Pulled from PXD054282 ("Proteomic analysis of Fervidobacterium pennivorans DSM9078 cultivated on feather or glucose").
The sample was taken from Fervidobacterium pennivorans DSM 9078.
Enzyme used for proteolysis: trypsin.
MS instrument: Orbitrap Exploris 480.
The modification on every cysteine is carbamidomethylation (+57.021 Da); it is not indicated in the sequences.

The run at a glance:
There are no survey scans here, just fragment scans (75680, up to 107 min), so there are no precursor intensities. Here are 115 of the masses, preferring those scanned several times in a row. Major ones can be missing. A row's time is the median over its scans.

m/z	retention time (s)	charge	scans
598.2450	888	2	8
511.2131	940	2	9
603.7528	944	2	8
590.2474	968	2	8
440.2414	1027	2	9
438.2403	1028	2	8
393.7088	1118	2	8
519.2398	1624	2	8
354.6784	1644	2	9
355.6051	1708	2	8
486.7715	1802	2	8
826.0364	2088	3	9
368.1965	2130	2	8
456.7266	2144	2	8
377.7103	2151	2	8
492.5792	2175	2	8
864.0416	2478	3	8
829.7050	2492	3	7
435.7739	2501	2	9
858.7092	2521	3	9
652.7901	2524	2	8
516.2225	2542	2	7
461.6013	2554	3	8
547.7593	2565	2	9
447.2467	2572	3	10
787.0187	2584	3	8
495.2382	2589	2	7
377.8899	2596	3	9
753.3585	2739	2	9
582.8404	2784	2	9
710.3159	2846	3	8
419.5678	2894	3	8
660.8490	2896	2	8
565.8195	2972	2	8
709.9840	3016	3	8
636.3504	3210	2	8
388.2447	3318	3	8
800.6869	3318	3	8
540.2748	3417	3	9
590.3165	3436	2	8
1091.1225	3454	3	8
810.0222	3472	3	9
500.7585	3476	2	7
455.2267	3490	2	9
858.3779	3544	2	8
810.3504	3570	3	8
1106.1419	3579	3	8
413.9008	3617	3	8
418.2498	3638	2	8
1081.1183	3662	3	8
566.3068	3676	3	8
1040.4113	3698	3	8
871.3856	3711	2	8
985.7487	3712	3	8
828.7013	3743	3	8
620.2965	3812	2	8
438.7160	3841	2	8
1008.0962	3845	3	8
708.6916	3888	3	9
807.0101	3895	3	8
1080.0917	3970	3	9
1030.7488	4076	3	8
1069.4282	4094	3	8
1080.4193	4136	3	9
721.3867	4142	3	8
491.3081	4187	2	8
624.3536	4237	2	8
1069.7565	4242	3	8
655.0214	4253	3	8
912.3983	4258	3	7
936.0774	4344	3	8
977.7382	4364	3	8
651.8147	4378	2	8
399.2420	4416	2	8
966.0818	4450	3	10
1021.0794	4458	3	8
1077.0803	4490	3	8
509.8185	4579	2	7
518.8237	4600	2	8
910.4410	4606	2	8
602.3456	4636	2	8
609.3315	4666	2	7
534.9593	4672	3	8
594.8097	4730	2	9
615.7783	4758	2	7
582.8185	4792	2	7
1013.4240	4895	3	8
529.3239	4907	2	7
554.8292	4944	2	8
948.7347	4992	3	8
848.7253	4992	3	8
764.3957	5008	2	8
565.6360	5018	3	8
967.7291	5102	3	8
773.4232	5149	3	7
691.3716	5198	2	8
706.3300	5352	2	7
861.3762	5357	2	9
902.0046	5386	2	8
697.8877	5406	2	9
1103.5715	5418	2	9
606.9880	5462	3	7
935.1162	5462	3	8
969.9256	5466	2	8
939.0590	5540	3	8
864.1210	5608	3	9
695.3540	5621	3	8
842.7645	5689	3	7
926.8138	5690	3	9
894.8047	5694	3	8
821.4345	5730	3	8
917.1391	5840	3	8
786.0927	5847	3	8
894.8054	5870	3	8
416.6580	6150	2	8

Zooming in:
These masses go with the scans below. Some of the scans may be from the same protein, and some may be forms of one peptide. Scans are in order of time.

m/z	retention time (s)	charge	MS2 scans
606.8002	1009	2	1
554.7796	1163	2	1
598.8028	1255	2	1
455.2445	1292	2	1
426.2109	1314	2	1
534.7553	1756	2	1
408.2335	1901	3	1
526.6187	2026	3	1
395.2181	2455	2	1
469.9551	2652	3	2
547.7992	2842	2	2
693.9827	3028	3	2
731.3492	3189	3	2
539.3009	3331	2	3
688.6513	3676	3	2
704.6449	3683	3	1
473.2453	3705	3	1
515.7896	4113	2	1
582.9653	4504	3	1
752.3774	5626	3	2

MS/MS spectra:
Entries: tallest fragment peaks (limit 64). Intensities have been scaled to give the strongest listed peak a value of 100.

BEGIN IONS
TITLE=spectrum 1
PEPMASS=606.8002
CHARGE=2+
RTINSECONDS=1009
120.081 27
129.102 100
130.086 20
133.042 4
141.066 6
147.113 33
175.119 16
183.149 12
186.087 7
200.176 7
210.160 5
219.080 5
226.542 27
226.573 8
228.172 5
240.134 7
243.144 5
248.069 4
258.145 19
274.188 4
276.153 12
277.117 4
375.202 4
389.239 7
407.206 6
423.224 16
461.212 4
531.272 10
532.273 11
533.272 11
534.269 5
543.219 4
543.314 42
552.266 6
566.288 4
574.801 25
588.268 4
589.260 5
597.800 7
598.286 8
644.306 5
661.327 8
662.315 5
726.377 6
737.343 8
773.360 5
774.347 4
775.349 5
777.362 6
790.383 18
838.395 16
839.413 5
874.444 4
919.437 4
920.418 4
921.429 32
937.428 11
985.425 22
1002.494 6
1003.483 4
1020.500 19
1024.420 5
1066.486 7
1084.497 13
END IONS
Labelled peaks:
120.081	imm(F)
129.102	y_1-18
130.086	y_1-17
147.113	y_1
200.176	a_2
210.160	b_2-18
228.172	b_2
258.145	y_2-18
276.153	y_2
375.202	b_3
423.224	y_3
552.266	y_4
574.801	precursor-64(2+)
597.800	precursor-18(2+)
598.286	precursor-17(2+)
644.306	b_6-17
661.327	b_6
726.377	b_7-64
737.343	y_6
773.360	b_7-17
790.383	b_7
838.395	y_7
919.437	b_8-18
920.418	b_8-17
921.429	y_8-64
937.428	b_8
985.425	y_8
1002.494	b_9-64
1020.500	y_9-64
1066.486	b_9
1084.497	y_9
Proposed sequence: KVM[Oxidation]TNAEFEK (confident, 99%)
Source protein: 3-oxoacyl-(Acyl-carrier-protein) synthase III (Ferpe_0636, H9UB72)

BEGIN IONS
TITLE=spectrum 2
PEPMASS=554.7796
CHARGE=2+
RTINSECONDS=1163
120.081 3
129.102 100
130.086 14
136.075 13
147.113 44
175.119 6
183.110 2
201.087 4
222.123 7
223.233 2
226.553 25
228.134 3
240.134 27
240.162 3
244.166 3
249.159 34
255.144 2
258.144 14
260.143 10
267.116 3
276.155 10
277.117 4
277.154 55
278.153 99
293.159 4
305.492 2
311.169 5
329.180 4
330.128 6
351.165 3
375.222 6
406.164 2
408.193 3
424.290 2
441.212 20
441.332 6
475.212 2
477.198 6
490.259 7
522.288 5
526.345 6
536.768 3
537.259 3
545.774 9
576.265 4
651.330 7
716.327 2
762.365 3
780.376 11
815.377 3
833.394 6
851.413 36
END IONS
Labelled peaks:
120.081	imm(F)
129.102	y_1-18
130.086	y_1-17
147.113	y_1
240.134	b_2-18
258.144	b_2
276.155	y_2
311.169	b_3-18
329.180	b_3
330.128	int(AEE)
375.222	y_3
408.193	b_7-18(2+)
477.198	int(AEEF)
490.259	y_8(2+)
522.288	y_4
545.774	precursor-18(2+)
651.330	y_5
716.327	b_6-18
762.365	y_6-18
780.376	y_6
833.394	b_7
851.413	y_7
Proposed sequence: EKAEEFVEK (confident, 99%)
Source protein: EDD domain protein, DegV family (Ferpe_0647, H9UB83)

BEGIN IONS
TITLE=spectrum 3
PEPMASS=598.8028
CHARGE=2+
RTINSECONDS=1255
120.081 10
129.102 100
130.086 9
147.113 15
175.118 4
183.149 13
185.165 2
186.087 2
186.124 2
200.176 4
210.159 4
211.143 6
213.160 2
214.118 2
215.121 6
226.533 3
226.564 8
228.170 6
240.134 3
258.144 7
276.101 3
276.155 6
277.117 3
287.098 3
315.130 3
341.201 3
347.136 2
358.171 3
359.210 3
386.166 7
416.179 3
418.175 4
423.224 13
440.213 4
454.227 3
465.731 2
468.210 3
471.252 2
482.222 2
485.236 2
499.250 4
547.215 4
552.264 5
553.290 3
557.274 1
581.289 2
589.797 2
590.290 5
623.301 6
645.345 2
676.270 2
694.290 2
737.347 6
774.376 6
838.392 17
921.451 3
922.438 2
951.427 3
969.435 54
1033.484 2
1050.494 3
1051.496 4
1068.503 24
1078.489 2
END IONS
Compared with scan 1, the neutral mass is about 15.99 Da lighter. The peaks in common include that scan's b_2, y_1, y_2, y_3, y_4, y_6 and y_7. Moved by the same mass: scan 1's b_3 to 359.210, b_6 to 645.345, b_7 to 774.376, b_8 to 921.451, b_9 to 1050.494.
Labelled peaks:
120.081	imm(F)
129.102	y_1-18
130.086	y_1-17
147.113	y_1
186.087	int(NA)
200.176	a_2
210.159	b_2-18
211.143	b_2-17
228.170	b_2
258.144	y_2-18
276.155	y_2
277.117	int(EF)
315.130	int(NAE)
341.201	b_3-18
347.136	int(MTN)
359.210	b_3
416.179	int(TNAE)
418.175	int(MTNA)
423.224	y_3
552.264	y_4
557.274	b_5-17
589.797	precursor-18(2+)
590.290	precursor-17(2+)
623.301	y_5
645.345	b_6
737.347	y_6
774.376	b_7
838.392	y_7
921.451	b_8
951.427	y_8-18
969.435	y_8
1050.494	b_9
1068.503	y_9
Proposed sequence: KVMTNAEFEK (confident, 99%)
Source protein: 3-oxoacyl-(Acyl-carrier-protein) synthase III (Ferpe_0636, H9UB72)

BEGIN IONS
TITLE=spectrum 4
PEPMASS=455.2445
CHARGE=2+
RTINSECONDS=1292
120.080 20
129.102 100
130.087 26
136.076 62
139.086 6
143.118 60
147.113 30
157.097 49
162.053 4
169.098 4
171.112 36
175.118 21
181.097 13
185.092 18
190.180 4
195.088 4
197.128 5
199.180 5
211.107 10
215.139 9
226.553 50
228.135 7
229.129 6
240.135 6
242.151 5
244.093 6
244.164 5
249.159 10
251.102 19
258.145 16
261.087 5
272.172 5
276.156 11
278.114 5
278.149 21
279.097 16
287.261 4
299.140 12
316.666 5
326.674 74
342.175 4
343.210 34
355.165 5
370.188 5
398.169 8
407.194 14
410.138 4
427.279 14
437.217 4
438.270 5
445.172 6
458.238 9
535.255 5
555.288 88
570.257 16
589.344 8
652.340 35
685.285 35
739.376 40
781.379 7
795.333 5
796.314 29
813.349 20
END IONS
Labelled peaks:
143.118	a_2
171.112	b_2
175.118	y_1
240.135	b_3-18
258.145	b_3
272.172	y_2
278.149	y_5(2+)
326.674	y_6(2+)
343.210	y_3
370.188	y_7(2+)
458.238	y_4
555.288	y_5
652.340	y_6
739.376	y_7
Proposed sequence: AVSPPDAPR (confident, 99%)
Source protein: 3-oxoacyl-(Acyl-carrier-protein) synthase III (Ferpe_0636, H9UB72)

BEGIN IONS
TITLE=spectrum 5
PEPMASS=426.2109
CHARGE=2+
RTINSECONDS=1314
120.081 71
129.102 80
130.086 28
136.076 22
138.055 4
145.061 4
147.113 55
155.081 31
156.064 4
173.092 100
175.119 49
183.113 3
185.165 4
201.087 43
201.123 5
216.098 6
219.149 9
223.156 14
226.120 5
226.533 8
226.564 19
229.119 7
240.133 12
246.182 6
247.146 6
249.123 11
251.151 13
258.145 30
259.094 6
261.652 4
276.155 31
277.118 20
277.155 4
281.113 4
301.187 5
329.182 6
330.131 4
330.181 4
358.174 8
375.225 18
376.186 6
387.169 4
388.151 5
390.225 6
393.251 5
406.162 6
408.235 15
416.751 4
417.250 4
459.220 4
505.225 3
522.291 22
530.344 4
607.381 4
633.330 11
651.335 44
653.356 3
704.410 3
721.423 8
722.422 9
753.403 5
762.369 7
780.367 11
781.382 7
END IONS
Compared with scan 2, this peptide measures about 257.14 Da lighter. Recurring here: that scan's y_1, y_2, y_3, y_4 and y_5.
Labelled peaks:
120.081	imm(F)
129.102	y_1-18
130.086	y_1-17
147.113	y_1
173.092	a_2
201.087	b_2
201.123	int(VE-28)
219.149	int(FV-28)
229.119	int(VE)
247.146	int(FV)
249.123	int(EF-28)
258.145	y_2-18
259.094	int(EE)
261.652	y_4(2+)
276.155	y_2
277.118	int(EF)
330.131	b_3
358.174	int(EFV-18)
375.225	y_3
376.186	int(EFV)
388.151	int(EEF-18)
406.162	int(EEF)
505.225	int(EEFV)
522.291	y_4
633.330	y_5-18
651.335	y_5
762.369	y_6-18
Proposed sequence: AEEFVEK (confident, 99%)
Source protein: EDD domain protein, DegV family (Ferpe_0647, H9UB83)

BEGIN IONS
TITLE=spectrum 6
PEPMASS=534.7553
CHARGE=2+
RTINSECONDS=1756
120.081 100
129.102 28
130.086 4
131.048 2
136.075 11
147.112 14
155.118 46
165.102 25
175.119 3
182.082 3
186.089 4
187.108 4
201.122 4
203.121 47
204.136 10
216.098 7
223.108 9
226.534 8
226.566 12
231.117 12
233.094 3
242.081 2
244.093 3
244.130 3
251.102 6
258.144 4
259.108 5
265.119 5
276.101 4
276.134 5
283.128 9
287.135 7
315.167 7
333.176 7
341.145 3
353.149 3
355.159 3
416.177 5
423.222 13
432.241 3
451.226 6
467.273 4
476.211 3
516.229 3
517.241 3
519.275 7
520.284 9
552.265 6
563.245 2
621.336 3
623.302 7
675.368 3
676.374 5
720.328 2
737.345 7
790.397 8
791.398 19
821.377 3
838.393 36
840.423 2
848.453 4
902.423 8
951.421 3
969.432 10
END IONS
Compared with scan 3, the neutral mass is about 128.10 Da lighter. Shared peaks include that scan's y_1, y_3, y_4, y_5, y_6, y_7 and y_8. Moved by the same mass: scan 3's b_3 to 231.117 (b_2 here), b_6 to 517.241 (b_5 here).
Labelled peaks:
120.081	imm(F)
129.102	y_1-18
130.086	y_1-17
147.112	y_1
186.089	int(NA)
203.121	a_2
216.098	int(TN)
231.117	b_2
233.094	int(MT)
258.144	y_2-18
287.135	int(TNA)
416.177	int(TNAE)
423.222	y_3
476.211	y_8-18(2+)
517.241	b_5
552.265	y_4
623.302	y_5
737.345	y_6
838.393	y_7
951.421	y_8-18
969.432	y_8
Proposed sequence: VMTNAEFEK (confident, 99%)
Source protein: 3-oxoacyl-(Acyl-carrier-protein) synthase III (Ferpe_0636, H9UB72)
Likely co-fragmented peptide: FQDGVSVEGK, charge 2, m/z 533.26; its peaks: b_2 276.134, y_3 333.176, y_4 432.241, y_5 519.275, y_7 675.368, y_8 790.397

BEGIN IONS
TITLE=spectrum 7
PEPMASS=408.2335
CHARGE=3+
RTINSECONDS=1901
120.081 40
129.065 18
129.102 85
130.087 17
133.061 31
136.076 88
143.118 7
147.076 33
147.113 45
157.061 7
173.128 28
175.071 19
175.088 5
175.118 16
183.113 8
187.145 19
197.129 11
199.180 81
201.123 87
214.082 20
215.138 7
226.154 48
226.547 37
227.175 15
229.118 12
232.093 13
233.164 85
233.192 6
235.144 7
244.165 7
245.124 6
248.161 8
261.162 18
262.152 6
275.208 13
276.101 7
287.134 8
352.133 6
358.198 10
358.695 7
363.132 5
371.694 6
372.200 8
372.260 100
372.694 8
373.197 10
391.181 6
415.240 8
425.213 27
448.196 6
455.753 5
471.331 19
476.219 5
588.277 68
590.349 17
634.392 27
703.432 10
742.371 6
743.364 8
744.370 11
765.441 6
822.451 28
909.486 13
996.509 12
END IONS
Labelled peaks:
129.102	y_1-18
130.087	y_1-17
136.076	imm(Y)
147.113	y_1
199.180	a_2
214.082	int(SSG-18)
227.175	b_2
232.093	int(SSG)
275.208	y_2
276.101	int(SGM)
352.133	int(GMY)
363.132	int(SSGM)
372.260	y_3
471.331	y_4
634.392	y_5
765.441	y_6
822.451	y_7
909.486	y_8
996.509	y_9
Proposed sequence: IISSGMYVPKK (confident, 99%)
Source protein: 3-oxoacyl-(Acyl-carrier-protein) synthase III (Ferpe_0636, H9UB72)

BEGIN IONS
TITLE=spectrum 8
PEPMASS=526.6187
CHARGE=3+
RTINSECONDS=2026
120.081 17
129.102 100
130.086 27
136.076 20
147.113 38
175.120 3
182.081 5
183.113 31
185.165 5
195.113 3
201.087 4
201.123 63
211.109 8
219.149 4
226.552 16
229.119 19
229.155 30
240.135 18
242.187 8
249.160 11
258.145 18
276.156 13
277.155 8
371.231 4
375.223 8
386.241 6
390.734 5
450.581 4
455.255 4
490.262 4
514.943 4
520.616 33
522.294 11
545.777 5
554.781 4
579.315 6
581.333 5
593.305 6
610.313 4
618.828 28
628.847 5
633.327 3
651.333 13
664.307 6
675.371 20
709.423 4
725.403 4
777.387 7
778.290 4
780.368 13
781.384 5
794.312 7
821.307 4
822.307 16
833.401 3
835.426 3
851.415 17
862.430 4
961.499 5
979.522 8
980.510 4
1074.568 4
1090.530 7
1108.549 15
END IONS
Against scan 2, this peptide measures about 469.29 Da heavier. Recurring here: scan 2's y_1, y_2, y_3, y_4, y_5, y_6, y_7 and y_8(2+).
Labelled peaks:
120.081	imm(F)
129.102	y_1-18
130.086	y_1-17
147.113	y_1
201.087	int(AE)
201.123	a_2
211.109	b_2-18
229.119	b_2
242.187	int(IK)
258.145	y_2-18
276.156	y_2
371.231	int(IKE)
375.223	y_3
386.241	int(KEK)
390.734	b_7-18(2+)
450.581	y_11(3+)
455.255	b_8-18(2+)
490.262	y_8(2+)
520.616	precursor-18(3+)
522.294	y_4
545.777	y_9-18(2+)
554.781	y_9(2+)
581.333	b_5-18
593.305	b_10-18(2+)
610.313	y_10-17(2+)
618.828	y_10(2+)
633.327	y_5-18
651.333	y_5
675.371	y_11(2+)
709.423	b_6-18
780.368	y_6
833.401	y_7-18
851.415	y_7
961.499	y_8-18
979.522	y_8
1090.530	y_9-18
1108.549	y_9
Proposed sequence: EVIKEKAEEFVEK (confident, 99%)
Source protein: EDD domain protein, DegV family (Ferpe_0647, H9UB83)

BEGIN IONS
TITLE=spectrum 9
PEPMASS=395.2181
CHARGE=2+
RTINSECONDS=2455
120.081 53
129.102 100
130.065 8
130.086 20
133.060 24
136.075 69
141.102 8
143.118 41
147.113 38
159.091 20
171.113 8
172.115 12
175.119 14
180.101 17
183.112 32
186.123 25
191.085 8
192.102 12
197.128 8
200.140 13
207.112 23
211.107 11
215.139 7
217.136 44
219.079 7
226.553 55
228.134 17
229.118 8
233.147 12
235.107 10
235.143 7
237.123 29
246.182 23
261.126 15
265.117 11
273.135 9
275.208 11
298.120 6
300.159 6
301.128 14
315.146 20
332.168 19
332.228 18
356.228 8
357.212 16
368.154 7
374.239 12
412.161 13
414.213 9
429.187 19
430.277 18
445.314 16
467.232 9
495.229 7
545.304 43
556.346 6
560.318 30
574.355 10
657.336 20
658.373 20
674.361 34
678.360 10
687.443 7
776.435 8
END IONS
Labelled peaks:
175.119	y_1
217.136	a_2
332.168	a_3
430.277	y_4
545.304	y_5
Proposed sequence: MLDIAAR (possible, 50%)
Source protein: 3-oxoacyl-(Acyl-carrier-protein) synthase III (Ferpe_0636, H9UB72), if the peptide is right

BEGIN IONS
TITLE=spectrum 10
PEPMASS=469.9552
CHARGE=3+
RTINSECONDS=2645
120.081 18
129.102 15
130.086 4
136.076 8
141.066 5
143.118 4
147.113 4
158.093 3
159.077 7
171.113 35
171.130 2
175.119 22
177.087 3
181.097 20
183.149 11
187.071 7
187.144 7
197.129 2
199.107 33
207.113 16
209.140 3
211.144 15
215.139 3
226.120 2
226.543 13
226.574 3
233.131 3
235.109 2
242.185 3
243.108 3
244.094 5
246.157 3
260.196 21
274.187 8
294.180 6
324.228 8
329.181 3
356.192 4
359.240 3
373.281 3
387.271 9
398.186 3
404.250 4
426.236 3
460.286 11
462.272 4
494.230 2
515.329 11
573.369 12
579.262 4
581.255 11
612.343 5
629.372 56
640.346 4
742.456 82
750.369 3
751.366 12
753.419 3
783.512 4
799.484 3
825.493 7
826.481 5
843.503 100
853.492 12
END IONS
Labelled peaks:
158.093	y_1-17
175.119	y_1
197.129	b_2-64
233.131	a_2
246.157	y_2
359.240	y_3
398.186	b_3
460.286	y_4
573.369	y_5
783.512	y_7
Proposed sequence: M[Oxidation]LHVKPILTIAR (probable, 90%)
Source protein: EDD domain protein, DegV family (Ferpe_0647, H9UB83)
Likely co-fragmented peptide: PTINQLVR, charge 2, m/z 470.78; its peaks: b_2 199.107, y_2 274.187, y_3 387.271, b_4 426.236, y_4 515.329, y_5 629.372, y_6 742.456, y_7 843.503

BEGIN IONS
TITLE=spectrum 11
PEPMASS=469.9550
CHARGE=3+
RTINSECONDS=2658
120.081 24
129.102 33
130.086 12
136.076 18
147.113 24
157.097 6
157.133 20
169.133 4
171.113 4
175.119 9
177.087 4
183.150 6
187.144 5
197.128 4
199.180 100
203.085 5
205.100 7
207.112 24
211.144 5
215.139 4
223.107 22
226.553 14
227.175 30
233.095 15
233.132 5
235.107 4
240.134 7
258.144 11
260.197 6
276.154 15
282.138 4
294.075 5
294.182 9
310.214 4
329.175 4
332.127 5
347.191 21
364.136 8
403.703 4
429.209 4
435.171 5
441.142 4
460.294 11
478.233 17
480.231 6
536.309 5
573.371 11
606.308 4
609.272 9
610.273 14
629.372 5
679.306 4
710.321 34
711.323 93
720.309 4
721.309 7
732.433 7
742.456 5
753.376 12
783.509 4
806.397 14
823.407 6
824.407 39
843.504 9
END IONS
Same precursor as scan 10 and at about the same time. The peaks in common include that scan's y_1, y_4, y_5 and y_7.
Labelled peaks:
175.119	y_1
197.128	b_2-64
233.132	a_2
460.294	y_4
573.371	y_5
783.509	y_7
Proposed sequence: M[Oxidation]LHVKPILTIAR (probable, 90%)
Source protein: EDD domain protein, DegV family (Ferpe_0647, H9UB83)
Likely co-fragmented peptide: ILTMMAEK, charge 2, m/z 468.75; its peaks: y_1 147.113, b_2 227.175, y_2 276.154, y_3 347.191, y_4 478.233, y_5 609.272, y_6 710.321, y_7 823.407

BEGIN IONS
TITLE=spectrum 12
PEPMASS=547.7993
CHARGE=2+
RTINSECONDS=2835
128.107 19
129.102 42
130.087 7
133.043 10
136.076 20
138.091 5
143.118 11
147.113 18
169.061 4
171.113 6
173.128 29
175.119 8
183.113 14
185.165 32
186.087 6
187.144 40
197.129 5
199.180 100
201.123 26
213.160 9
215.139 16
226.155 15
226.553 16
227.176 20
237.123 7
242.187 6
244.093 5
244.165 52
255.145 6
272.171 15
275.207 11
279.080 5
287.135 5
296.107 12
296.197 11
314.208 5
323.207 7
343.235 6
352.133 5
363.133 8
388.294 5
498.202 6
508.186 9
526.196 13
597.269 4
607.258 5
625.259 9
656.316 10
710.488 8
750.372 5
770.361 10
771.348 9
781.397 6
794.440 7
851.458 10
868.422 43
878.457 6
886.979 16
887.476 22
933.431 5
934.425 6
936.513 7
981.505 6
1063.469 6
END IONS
Against scan 7, the neutral mass is about 128.09 Da lighter. Recurring here: that scan's b_2 and y_1. Moved by the same mass: that scan's y_3 to 244.165 (y_2 here), y_4 to 343.235 (y_3 here), y_8 to 781.397 (y_7 here), y_9 to 868.422 (y_8 here).
Labelled peaks:
129.102	y_1-18
130.087	y_1-17
136.076	imm(Y)
147.113	y_1
199.180	a_2
226.155	y_2-18
227.176	b_2
244.165	y_2
296.197	b_3-18
314.208	b_3
343.235	y_3
352.133	int(GMY)
363.133	int(SSGM)
781.397	y_7
868.422	y_8
981.505	y_9
Proposed sequence: IISSGMYVPK (confident, 99%)
Source protein: 3-oxoacyl-(Acyl-carrier-protein) synthase III (Ferpe_0636, H9UB72)

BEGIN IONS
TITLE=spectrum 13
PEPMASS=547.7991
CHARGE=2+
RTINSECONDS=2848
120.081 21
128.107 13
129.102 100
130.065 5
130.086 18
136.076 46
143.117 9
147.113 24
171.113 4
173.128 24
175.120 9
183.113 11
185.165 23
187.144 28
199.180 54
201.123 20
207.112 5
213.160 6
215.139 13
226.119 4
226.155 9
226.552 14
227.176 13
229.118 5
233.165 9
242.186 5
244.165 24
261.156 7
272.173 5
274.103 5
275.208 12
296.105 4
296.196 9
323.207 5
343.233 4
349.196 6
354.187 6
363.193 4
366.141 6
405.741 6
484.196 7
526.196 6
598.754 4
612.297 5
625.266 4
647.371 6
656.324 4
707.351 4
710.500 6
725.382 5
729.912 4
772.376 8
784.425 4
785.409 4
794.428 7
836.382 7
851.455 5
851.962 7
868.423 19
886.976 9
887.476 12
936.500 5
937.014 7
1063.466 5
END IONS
Same precursor as scan 12 and at about the same time. Recurring here: scan 12's b_2, y_1, y_2, y_3 and y_8.
Labelled peaks:
129.102	y_1-18
130.086	y_1-17
136.076	imm(Y)
147.113	y_1
199.180	a_2
226.155	y_2-18
227.176	b_2
244.165	y_2
296.196	b_3-18
343.233	y_3
868.423	y_8
Proposed sequence: IISSGMYVPK (probable, 90%)
Source protein: 3-oxoacyl-(Acyl-carrier-protein) synthase III (Ferpe_0636, H9UB72)

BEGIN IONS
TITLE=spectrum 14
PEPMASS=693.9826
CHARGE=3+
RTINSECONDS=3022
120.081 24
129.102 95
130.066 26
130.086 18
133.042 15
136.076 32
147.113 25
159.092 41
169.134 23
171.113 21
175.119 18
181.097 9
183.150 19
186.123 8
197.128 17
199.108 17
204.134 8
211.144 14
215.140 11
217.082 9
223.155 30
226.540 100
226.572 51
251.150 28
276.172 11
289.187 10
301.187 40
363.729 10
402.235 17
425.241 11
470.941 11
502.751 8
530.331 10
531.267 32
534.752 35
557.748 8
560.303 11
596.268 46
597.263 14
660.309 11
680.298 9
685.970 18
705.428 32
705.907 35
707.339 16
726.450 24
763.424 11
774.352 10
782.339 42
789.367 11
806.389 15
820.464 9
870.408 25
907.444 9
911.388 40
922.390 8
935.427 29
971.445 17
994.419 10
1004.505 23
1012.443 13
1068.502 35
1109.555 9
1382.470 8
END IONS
Labelled peaks:
129.102	y_1-18
130.086	y_1-17
136.076	imm(Y)
147.113	y_1
159.092	imm(W)
223.155	a_2
251.150	b_2
289.187	y_3
534.752	y_10(2+)
560.303	y_6
596.268	b_5
707.339	y_7
782.339	b_6
870.408	y_8
911.388	b_7
971.445	y_9
994.419	b_8-18
1004.505	y_10-64
1012.443	b_8
1068.502	y_10
Proposed sequence: HISEEWETPTYM[Oxidation]AAEAAK (confident, 99%)
Source protein: 3-oxoacyl-(Acyl-carrier-protein) synthase III (Ferpe_0636, H9UB72)

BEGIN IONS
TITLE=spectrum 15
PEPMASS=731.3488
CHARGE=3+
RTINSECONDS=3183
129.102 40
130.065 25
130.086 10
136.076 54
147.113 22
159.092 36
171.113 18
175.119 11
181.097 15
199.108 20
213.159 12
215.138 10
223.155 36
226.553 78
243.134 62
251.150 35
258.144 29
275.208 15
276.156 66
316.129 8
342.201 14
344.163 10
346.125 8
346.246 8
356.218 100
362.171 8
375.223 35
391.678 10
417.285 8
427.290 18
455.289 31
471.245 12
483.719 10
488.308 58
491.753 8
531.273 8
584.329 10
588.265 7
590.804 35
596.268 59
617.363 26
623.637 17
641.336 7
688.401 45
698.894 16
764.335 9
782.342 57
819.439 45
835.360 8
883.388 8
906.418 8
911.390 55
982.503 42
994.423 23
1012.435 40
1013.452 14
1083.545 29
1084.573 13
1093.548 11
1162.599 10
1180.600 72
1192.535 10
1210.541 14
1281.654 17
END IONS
Relative to scan 14, this peptide measures about 112.10 Da heavier. Shared peaks include scan 14's b_2, b_5, b_6, b_7, b_8 and y_1. Shifted by that mass, divided by the ion's charge: that scan's y_7 to 819.439 (y_8 here), y_8 to 982.503 (y_9 here), y_9 to 1083.545 (y_10 here), y_10 to 1180.600 (y_11 here), y_10(2+) to 590.804 (y_11(2+) here).
Labelled peaks:
129.102	y_1-18
130.086	y_1-17
136.076	imm(Y)
147.113	y_1
159.092	imm(W)
171.113	int(TP-28)
181.097	int(TP-18)
199.108	int(TP)
223.155	a_2
251.150	b_2
275.208	y_2
316.129	int(EW)
344.163	int(PTY-18)
346.125	int(SEE)
346.246	y_3
362.171	int(PTY)
391.678	b_6(2+)
417.285	y_4
491.753	y_9(2+)
590.804	y_11(2+)
596.268	b_5
617.363	y_6
641.336	y_12(2+)
688.401	y_7
764.335	b_6-18
782.342	b_6
819.439	y_8
911.390	b_7
982.503	y_9
994.423	b_8-18
1012.435	b_8
1083.545	y_10
1162.599	y_11-18
1180.600	y_11
1192.535	b_10-18
1210.541	b_10
1281.654	y_12
Proposed sequence: HISEEWETPTYMAAEAAKK (confident, 99%)
Source protein: 3-oxoacyl-(Acyl-carrier-protein) synthase III (Ferpe_0636, H9UB72)

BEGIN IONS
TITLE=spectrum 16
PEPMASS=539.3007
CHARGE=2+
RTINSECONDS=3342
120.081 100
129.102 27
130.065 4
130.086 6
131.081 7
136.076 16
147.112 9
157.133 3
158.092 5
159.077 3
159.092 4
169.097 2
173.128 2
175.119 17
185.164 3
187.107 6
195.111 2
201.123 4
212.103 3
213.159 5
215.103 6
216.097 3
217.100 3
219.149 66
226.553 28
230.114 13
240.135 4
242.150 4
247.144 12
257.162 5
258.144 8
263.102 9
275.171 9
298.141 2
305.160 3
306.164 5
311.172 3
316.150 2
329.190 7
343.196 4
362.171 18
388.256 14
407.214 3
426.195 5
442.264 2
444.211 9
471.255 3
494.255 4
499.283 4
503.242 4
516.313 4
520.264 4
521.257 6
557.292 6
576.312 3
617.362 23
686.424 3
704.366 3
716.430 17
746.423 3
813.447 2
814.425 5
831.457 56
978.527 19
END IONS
Labelled peaks:
120.081	imm(F)
129.102	y_1-18
130.086	y_1-17
147.112	y_1
173.128	int(VT-28)
187.107	int(DV-28)
201.123	int(VT)
212.103	int(TQ-18)
215.103	int(DV)
219.149	a_2
230.114	int(TQ)
242.150	int(QL)
247.144	b_2
257.162	y_2-18
258.144	y_2-17
263.102	int(FD)
275.171	y_2
298.141	int(DVT-18)
316.150	int(DVT)
343.196	int(TQL)
362.171	b_3
388.256	y_3
442.264	int(VTQL)
444.211	int(DVTQ)
471.255	int(TQLQ)
499.283	y_4-17
516.313	y_4
617.362	y_5
716.430	y_6
813.447	y_7-18
814.425	y_7-17
831.457	y_7
978.527	y_8
Proposed sequence: VFDVTQLQK (confident, 99%)
Source protein: EDD domain protein, DegV family (Ferpe_0647, H9UB83)

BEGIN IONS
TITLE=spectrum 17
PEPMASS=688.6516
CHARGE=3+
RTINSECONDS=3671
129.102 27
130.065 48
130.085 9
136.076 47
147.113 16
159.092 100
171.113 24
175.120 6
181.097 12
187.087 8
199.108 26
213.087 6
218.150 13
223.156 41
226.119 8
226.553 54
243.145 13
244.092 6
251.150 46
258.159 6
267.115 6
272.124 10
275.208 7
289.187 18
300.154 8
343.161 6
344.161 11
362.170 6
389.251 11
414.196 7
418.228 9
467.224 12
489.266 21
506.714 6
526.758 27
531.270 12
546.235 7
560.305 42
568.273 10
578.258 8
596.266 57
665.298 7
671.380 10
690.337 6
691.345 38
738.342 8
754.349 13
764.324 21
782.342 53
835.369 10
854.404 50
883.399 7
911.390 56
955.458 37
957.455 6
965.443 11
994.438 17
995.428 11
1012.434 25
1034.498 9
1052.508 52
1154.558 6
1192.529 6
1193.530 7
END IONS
Against scan 14, this peptide measures about 15.99 Da lighter. Shared peaks include scan 14's b_2, b_5, b_6, b_7, b_8, y_1, y_3 and y_6. Moved by the same mass, divided by the ion's charge: that scan's y_7 to 691.345, y_8 to 854.404, y_9 to 955.458, y_10 to 1052.508, y_10(2+) to 526.758.
Labelled peaks:
129.102	y_1-18
130.085	y_1-17
136.076	imm(Y)
147.113	y_1
159.092	imm(W)
171.113	int(TP-28)
181.097	int(TP-18)
199.108	int(TP)
218.150	y_2
223.156	a_2
251.150	b_2
272.124	int(AAE)
289.187	y_3
300.154	int(TPT)
343.161	int(AAEA)
344.161	int(PTY-18)
362.170	int(PTY)
418.228	y_4
467.224	b_4
489.266	y_5
526.758	y_10(2+)
560.305	y_6
568.273	y_11-18(2+)
578.258	b_5-18
596.266	b_5
691.345	y_7
754.349	a_6
782.342	b_6
854.404	y_8
883.399	a_7
911.390	b_7
955.458	y_9
1012.434	b_8
1034.498	y_10-18
1052.508	y_10
1192.529	b_10-18
1193.530	b_10-18 isotope
Proposed sequence: HISEEWETPTYMAAEAAK (confident, 99%)
Source protein: 3-oxoacyl-(Acyl-carrier-protein) synthase III (Ferpe_0636, H9UB72)

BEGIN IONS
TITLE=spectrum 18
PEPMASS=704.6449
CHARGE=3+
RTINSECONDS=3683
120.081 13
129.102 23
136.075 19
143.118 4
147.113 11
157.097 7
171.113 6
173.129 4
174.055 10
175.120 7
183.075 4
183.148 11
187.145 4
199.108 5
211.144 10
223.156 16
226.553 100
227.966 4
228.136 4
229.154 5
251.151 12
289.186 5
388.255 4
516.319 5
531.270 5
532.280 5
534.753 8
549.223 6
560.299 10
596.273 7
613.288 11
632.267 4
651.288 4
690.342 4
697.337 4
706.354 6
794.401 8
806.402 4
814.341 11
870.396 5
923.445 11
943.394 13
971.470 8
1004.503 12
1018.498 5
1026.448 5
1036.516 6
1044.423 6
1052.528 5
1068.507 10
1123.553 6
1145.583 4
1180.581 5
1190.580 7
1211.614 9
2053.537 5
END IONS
Relative to scan 14, this peptide measures about 31.99 Da heavier. Recurring here: scan 14's b_2, b_5, y_1, y_3, y_6, y_8, y_10 and y_10(2+). Shifted by that mass: that scan's b_6 to 814.341, b_7 to 943.394, b_8 to 1044.423.
Labelled peaks:
129.102	y_1-18
136.075	imm(Y)
147.113	y_1
223.156	a_2
251.151	b_2
289.186	y_3
534.753	y_10(2+)
560.299	y_6
596.273	b_5
806.402	y_8-64
814.341	b_6
870.396	y_8
943.394	b_7
971.470	y_9
1004.503	y_10-64
1044.423	b_8
1068.507	y_10
Proposed sequence: HISEEW[Dioxidation]ETPTYM[Oxidation]AAEAAK (probable, 90%)
Source protein: 3-oxoacyl-(Acyl-carrier-protein) synthase III (Ferpe_0636, H9UB72)

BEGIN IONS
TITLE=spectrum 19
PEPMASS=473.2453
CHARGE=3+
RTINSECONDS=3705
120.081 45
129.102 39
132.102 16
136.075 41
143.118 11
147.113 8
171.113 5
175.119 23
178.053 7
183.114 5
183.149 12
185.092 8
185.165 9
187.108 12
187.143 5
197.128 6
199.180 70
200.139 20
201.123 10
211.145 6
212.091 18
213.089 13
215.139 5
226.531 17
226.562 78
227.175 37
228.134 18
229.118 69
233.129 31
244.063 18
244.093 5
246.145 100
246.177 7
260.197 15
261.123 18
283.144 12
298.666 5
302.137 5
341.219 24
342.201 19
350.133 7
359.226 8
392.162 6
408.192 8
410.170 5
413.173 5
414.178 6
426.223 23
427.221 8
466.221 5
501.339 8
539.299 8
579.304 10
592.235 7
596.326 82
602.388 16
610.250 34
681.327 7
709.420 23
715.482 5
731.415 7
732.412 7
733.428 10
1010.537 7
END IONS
Labelled peaks:
120.081	imm(F)
136.075	imm(Y)
175.119	y_1
233.129	a_2
261.123	b_2
298.666	y_5(2+)
302.137	int(SDV)
350.133	int(FSD)
408.192	b_3
426.223	y_3
539.299	y_4
579.304	y_10(2+)
592.235	b_5-18
596.326	y_5
610.250	b_5
1010.537	y_9
Proposed sequence: PYFSDVIGINHR (confident, 99%)
Source protein: 3-oxoacyl-(Acyl-carrier-protein) synthase III (Ferpe_0636, H9UB72)

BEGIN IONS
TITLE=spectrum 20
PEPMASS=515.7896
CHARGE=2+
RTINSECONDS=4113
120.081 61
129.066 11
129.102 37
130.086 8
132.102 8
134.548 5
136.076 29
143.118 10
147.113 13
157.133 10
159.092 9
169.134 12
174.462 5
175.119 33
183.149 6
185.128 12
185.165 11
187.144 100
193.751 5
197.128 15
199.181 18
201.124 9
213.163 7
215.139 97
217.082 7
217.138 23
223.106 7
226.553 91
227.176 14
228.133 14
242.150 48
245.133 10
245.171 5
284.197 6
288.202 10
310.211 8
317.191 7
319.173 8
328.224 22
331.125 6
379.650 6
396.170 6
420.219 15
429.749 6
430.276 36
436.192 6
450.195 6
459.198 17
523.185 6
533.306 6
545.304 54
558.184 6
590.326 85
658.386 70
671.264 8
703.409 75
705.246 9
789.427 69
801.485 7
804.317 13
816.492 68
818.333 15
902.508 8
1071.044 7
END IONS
Labelled peaks:
129.066	b_2
175.119	y_1
242.150	b_3
317.191	y_3
430.276	y_4
545.304	y_5
658.386	y_6
789.427	y_7
902.508	y_8
Proposed sequence: GALMLDIAAR (confident, 99%)
Source protein: 3-oxoacyl-(Acyl-carrier-protein) synthase III (Ferpe_0636, H9UB72)

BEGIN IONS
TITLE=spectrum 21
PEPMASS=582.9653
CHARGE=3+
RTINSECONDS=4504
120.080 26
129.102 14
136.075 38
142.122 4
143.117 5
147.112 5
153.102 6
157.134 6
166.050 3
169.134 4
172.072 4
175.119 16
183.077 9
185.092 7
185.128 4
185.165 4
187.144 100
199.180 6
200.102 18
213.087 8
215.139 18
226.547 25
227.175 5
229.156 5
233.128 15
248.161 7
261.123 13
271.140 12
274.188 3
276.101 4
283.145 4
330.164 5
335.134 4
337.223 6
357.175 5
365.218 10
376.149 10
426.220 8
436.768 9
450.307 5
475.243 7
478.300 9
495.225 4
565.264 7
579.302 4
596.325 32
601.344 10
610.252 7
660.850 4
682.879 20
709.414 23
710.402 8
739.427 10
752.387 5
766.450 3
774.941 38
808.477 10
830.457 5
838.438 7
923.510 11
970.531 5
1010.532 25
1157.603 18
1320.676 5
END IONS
Compared with scan 19, the neutral mass is about 329.16 Da heavier. Shared peaks include that scan's y_1, y_3, y_5, y_9 and y_10(2+).
Labelled peaks:
120.080	imm(F)
136.075	imm(Y)
175.119	y_1
185.092	int(DP-28)
187.144	a_2
213.087	int(DP)
215.139	b_2
233.128	int(PY-28)
261.123	int(PY)
330.164	b_3
376.149	int(DPY)
426.220	y_3
495.225	int(PYFS)
579.302	y_10(2+)
596.325	y_5
610.252	int(PYFSD)
660.850	y_11(2+)
709.414	y_6
808.477	y_7
923.510	y_8
1010.532	y_9
1157.603	y_10
1320.676	y_11
Proposed sequence: TIDPYFSDVIGINHR (confident, 99%)
Source protein: 3-oxoacyl-(Acyl-carrier-protein) synthase III (Ferpe_0636, H9UB72)

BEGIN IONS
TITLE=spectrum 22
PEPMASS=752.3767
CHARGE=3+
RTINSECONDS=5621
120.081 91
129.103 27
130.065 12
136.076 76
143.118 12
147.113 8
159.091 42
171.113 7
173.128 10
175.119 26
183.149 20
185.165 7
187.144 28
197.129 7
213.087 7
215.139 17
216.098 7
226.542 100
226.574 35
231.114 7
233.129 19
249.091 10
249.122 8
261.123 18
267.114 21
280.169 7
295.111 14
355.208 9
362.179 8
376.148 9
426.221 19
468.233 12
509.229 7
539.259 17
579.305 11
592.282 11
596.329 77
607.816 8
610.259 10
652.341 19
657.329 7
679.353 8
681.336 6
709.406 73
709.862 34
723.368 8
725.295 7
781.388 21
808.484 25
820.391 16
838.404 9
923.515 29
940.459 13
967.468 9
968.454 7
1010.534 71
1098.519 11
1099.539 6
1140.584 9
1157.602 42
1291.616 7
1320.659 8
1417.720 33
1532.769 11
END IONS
Against scan 21, the neutral mass is about 508.23 Da heavier. Recurring here: that scan's y_5, y_6, y_7, y_8, y_9, y_10, y_10(2+) and y_11. Shifted by that mass: that scan's b_2 to 723.368 (b_6 here), b_3 to 838.404 (b_7 here).
Labelled peaks:
120.081	imm(F)
136.076	imm(Y)
143.118	int(IG-28)
171.113	int(IG)
175.119	y_1
187.144	a_2
197.129	b_2-18
213.087	int(DP)
215.139	b_2
231.114	int(FT-18)
233.129	int(PY-28)
249.091	int(TM[Oxidation])
249.122	int(FT)
261.123	int(PY)
267.114	int(M[Oxidation]F-28)
295.111	int(M[Oxidation]F)
355.208	y_6(2+)
362.179	b_3
376.148	int(DPY)
426.221	y_3
579.305	y_10(2+)
592.282	b_5-18
596.329	y_5
709.406	y_6
723.368	b_6
808.484	y_7
820.391	b_7-18
838.404	b_7
923.515	y_8
1010.534	y_9
1098.519	b_9
1140.584	y_10-17
1157.602	y_10
1320.659	y_11
1417.720	y_12
1532.769	y_13
Proposed sequence: LTM[Oxidation]FTIDPYFSDVIGINHR (confident, 99%)
Source protein: 3-oxoacyl-(Acyl-carrier-protein) synthase III (Ferpe_0636, H9UB72)

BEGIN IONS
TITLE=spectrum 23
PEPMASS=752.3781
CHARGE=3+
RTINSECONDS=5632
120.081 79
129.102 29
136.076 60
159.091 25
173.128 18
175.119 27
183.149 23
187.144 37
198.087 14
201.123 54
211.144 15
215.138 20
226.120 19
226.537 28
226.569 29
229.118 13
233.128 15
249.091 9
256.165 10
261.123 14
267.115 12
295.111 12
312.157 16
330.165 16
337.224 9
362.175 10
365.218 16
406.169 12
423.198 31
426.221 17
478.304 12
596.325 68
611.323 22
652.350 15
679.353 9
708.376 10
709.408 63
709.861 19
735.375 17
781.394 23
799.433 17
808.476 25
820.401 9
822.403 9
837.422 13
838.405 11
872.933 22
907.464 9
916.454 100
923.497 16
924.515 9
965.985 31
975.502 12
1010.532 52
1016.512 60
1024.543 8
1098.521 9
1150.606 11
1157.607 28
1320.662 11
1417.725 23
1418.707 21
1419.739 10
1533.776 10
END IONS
The same precursor as scan 22 and at about the same time. The peaks in common include that scan's y_5, y_6, y_7, y_8, y_9, y_10, y_11 and y_12.
Labelled peaks:
120.081	imm(F)
136.076	imm(Y)
175.119	y_1
187.144	a_2
215.138	b_2
312.157	int(TID-18)
330.165	int(TID)
362.175	b_3
426.221	y_3
596.325	y_5
709.408	y_6
808.476	y_7
820.401	b_7-18
838.405	b_7
923.497	y_8
1010.532	y_9
1098.521	b_9
1157.607	y_10
1320.662	y_11
1417.725	y_12
Proposed sequence: LTM[Oxidation]FTIDPYFSDVIGINHR (confident, 99%)
Source protein: 3-oxoacyl-(Acyl-carrier-protein) synthase III (Ferpe_0636, H9UB72)

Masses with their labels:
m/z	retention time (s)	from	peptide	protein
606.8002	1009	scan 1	KVM[Oxidation]TNAEFEK	3-oxoacyl-(Acyl-carrier-protein) synthase III (H9UB72)
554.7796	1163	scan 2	EKAEEFVEK	EDD domain protein, DegV family (H9UB83)
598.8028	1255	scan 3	KVMTNAEFEK	3-oxoacyl-(Acyl-carrier-protein) synthase III (H9UB72)
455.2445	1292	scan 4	AVSPPDAPR	3-oxoacyl-(Acyl-carrier-protein) synthase III (H9UB72)
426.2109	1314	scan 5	AEEFVEK	EDD domain protein, DegV family (H9UB83)
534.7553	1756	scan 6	VMTNAEFEK	3-oxoacyl-(Acyl-carrier-protein) synthase III (H9UB72)
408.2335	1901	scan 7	IISSGMYVPKK	3-oxoacyl-(Acyl-carrier-protein) synthase III (H9UB72)
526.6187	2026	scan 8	EVIKEKAEEFVEK	EDD domain protein, DegV family (H9UB83)
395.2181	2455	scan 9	MLDIAAR (only a guess)	3-oxoacyl-(Acyl-carrier-protein) synthase III (H9UB72), if the peptide is right
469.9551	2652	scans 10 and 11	M[Oxidation]LHVKPILTIAR	EDD domain protein, DegV family (H9UB83)
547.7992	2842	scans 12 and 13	IISSGMYVPK	3-oxoacyl-(Acyl-carrier-protein) synthase III (H9UB72)
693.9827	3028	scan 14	HISEEWETPTYM[Oxidation]AAEAAK	3-oxoacyl-(Acyl-carrier-protein) synthase III (H9UB72)
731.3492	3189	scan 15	HISEEWETPTYMAAEAAKK	3-oxoacyl-(Acyl-carrier-protein) synthase III (H9UB72)
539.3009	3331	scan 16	VFDVTQLQK	EDD domain protein, DegV family (H9UB83)
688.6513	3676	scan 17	HISEEWETPTYMAAEAAK	3-oxoacyl-(Acyl-carrier-protein) synthase III (H9UB72)
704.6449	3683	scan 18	HISEEW[Dioxidation]ETPTYM[Oxidation]AAEAAK	3-oxoacyl-(Acyl-carrier-protein) synthase III (H9UB72)
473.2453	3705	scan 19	PYFSDVIGINHR	3-oxoacyl-(Acyl-carrier-protein) synthase III (H9UB72)
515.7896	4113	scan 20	GALMLDIAAR	3-oxoacyl-(Acyl-carrier-protein) synthase III (H9UB72)
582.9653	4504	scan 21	TIDPYFSDVIGINHR	3-oxoacyl-(Acyl-carrier-protein) synthase III (H9UB72)
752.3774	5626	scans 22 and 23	LTM[Oxidation]FTIDPYFSDVIGINHR	3-oxoacyl-(Acyl-carrier-protein) synthase III (H9UB72)

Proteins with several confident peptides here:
- Scans 1, 3, 4, 6, 7, 12, 13, 14, 15, 17, 18, 19, 20, 21, 22 and 23: 11 peptides of 3-oxoacyl-(Acyl-carrier-protein) synthase III (Ferpe_0636, H9UB72). These scans cover residues 6-63, 87-95 and 119-128 of its 327 residues. Scan 9 may belong here too.
- Scans 2, 5, 8, 10, 11 and 16: 5 peptides of EDD domain protein, DegV family (Ferpe_0647, H9UB83). These scans cover residues 142-150, 164-175 and 193-205 of its 265 residues.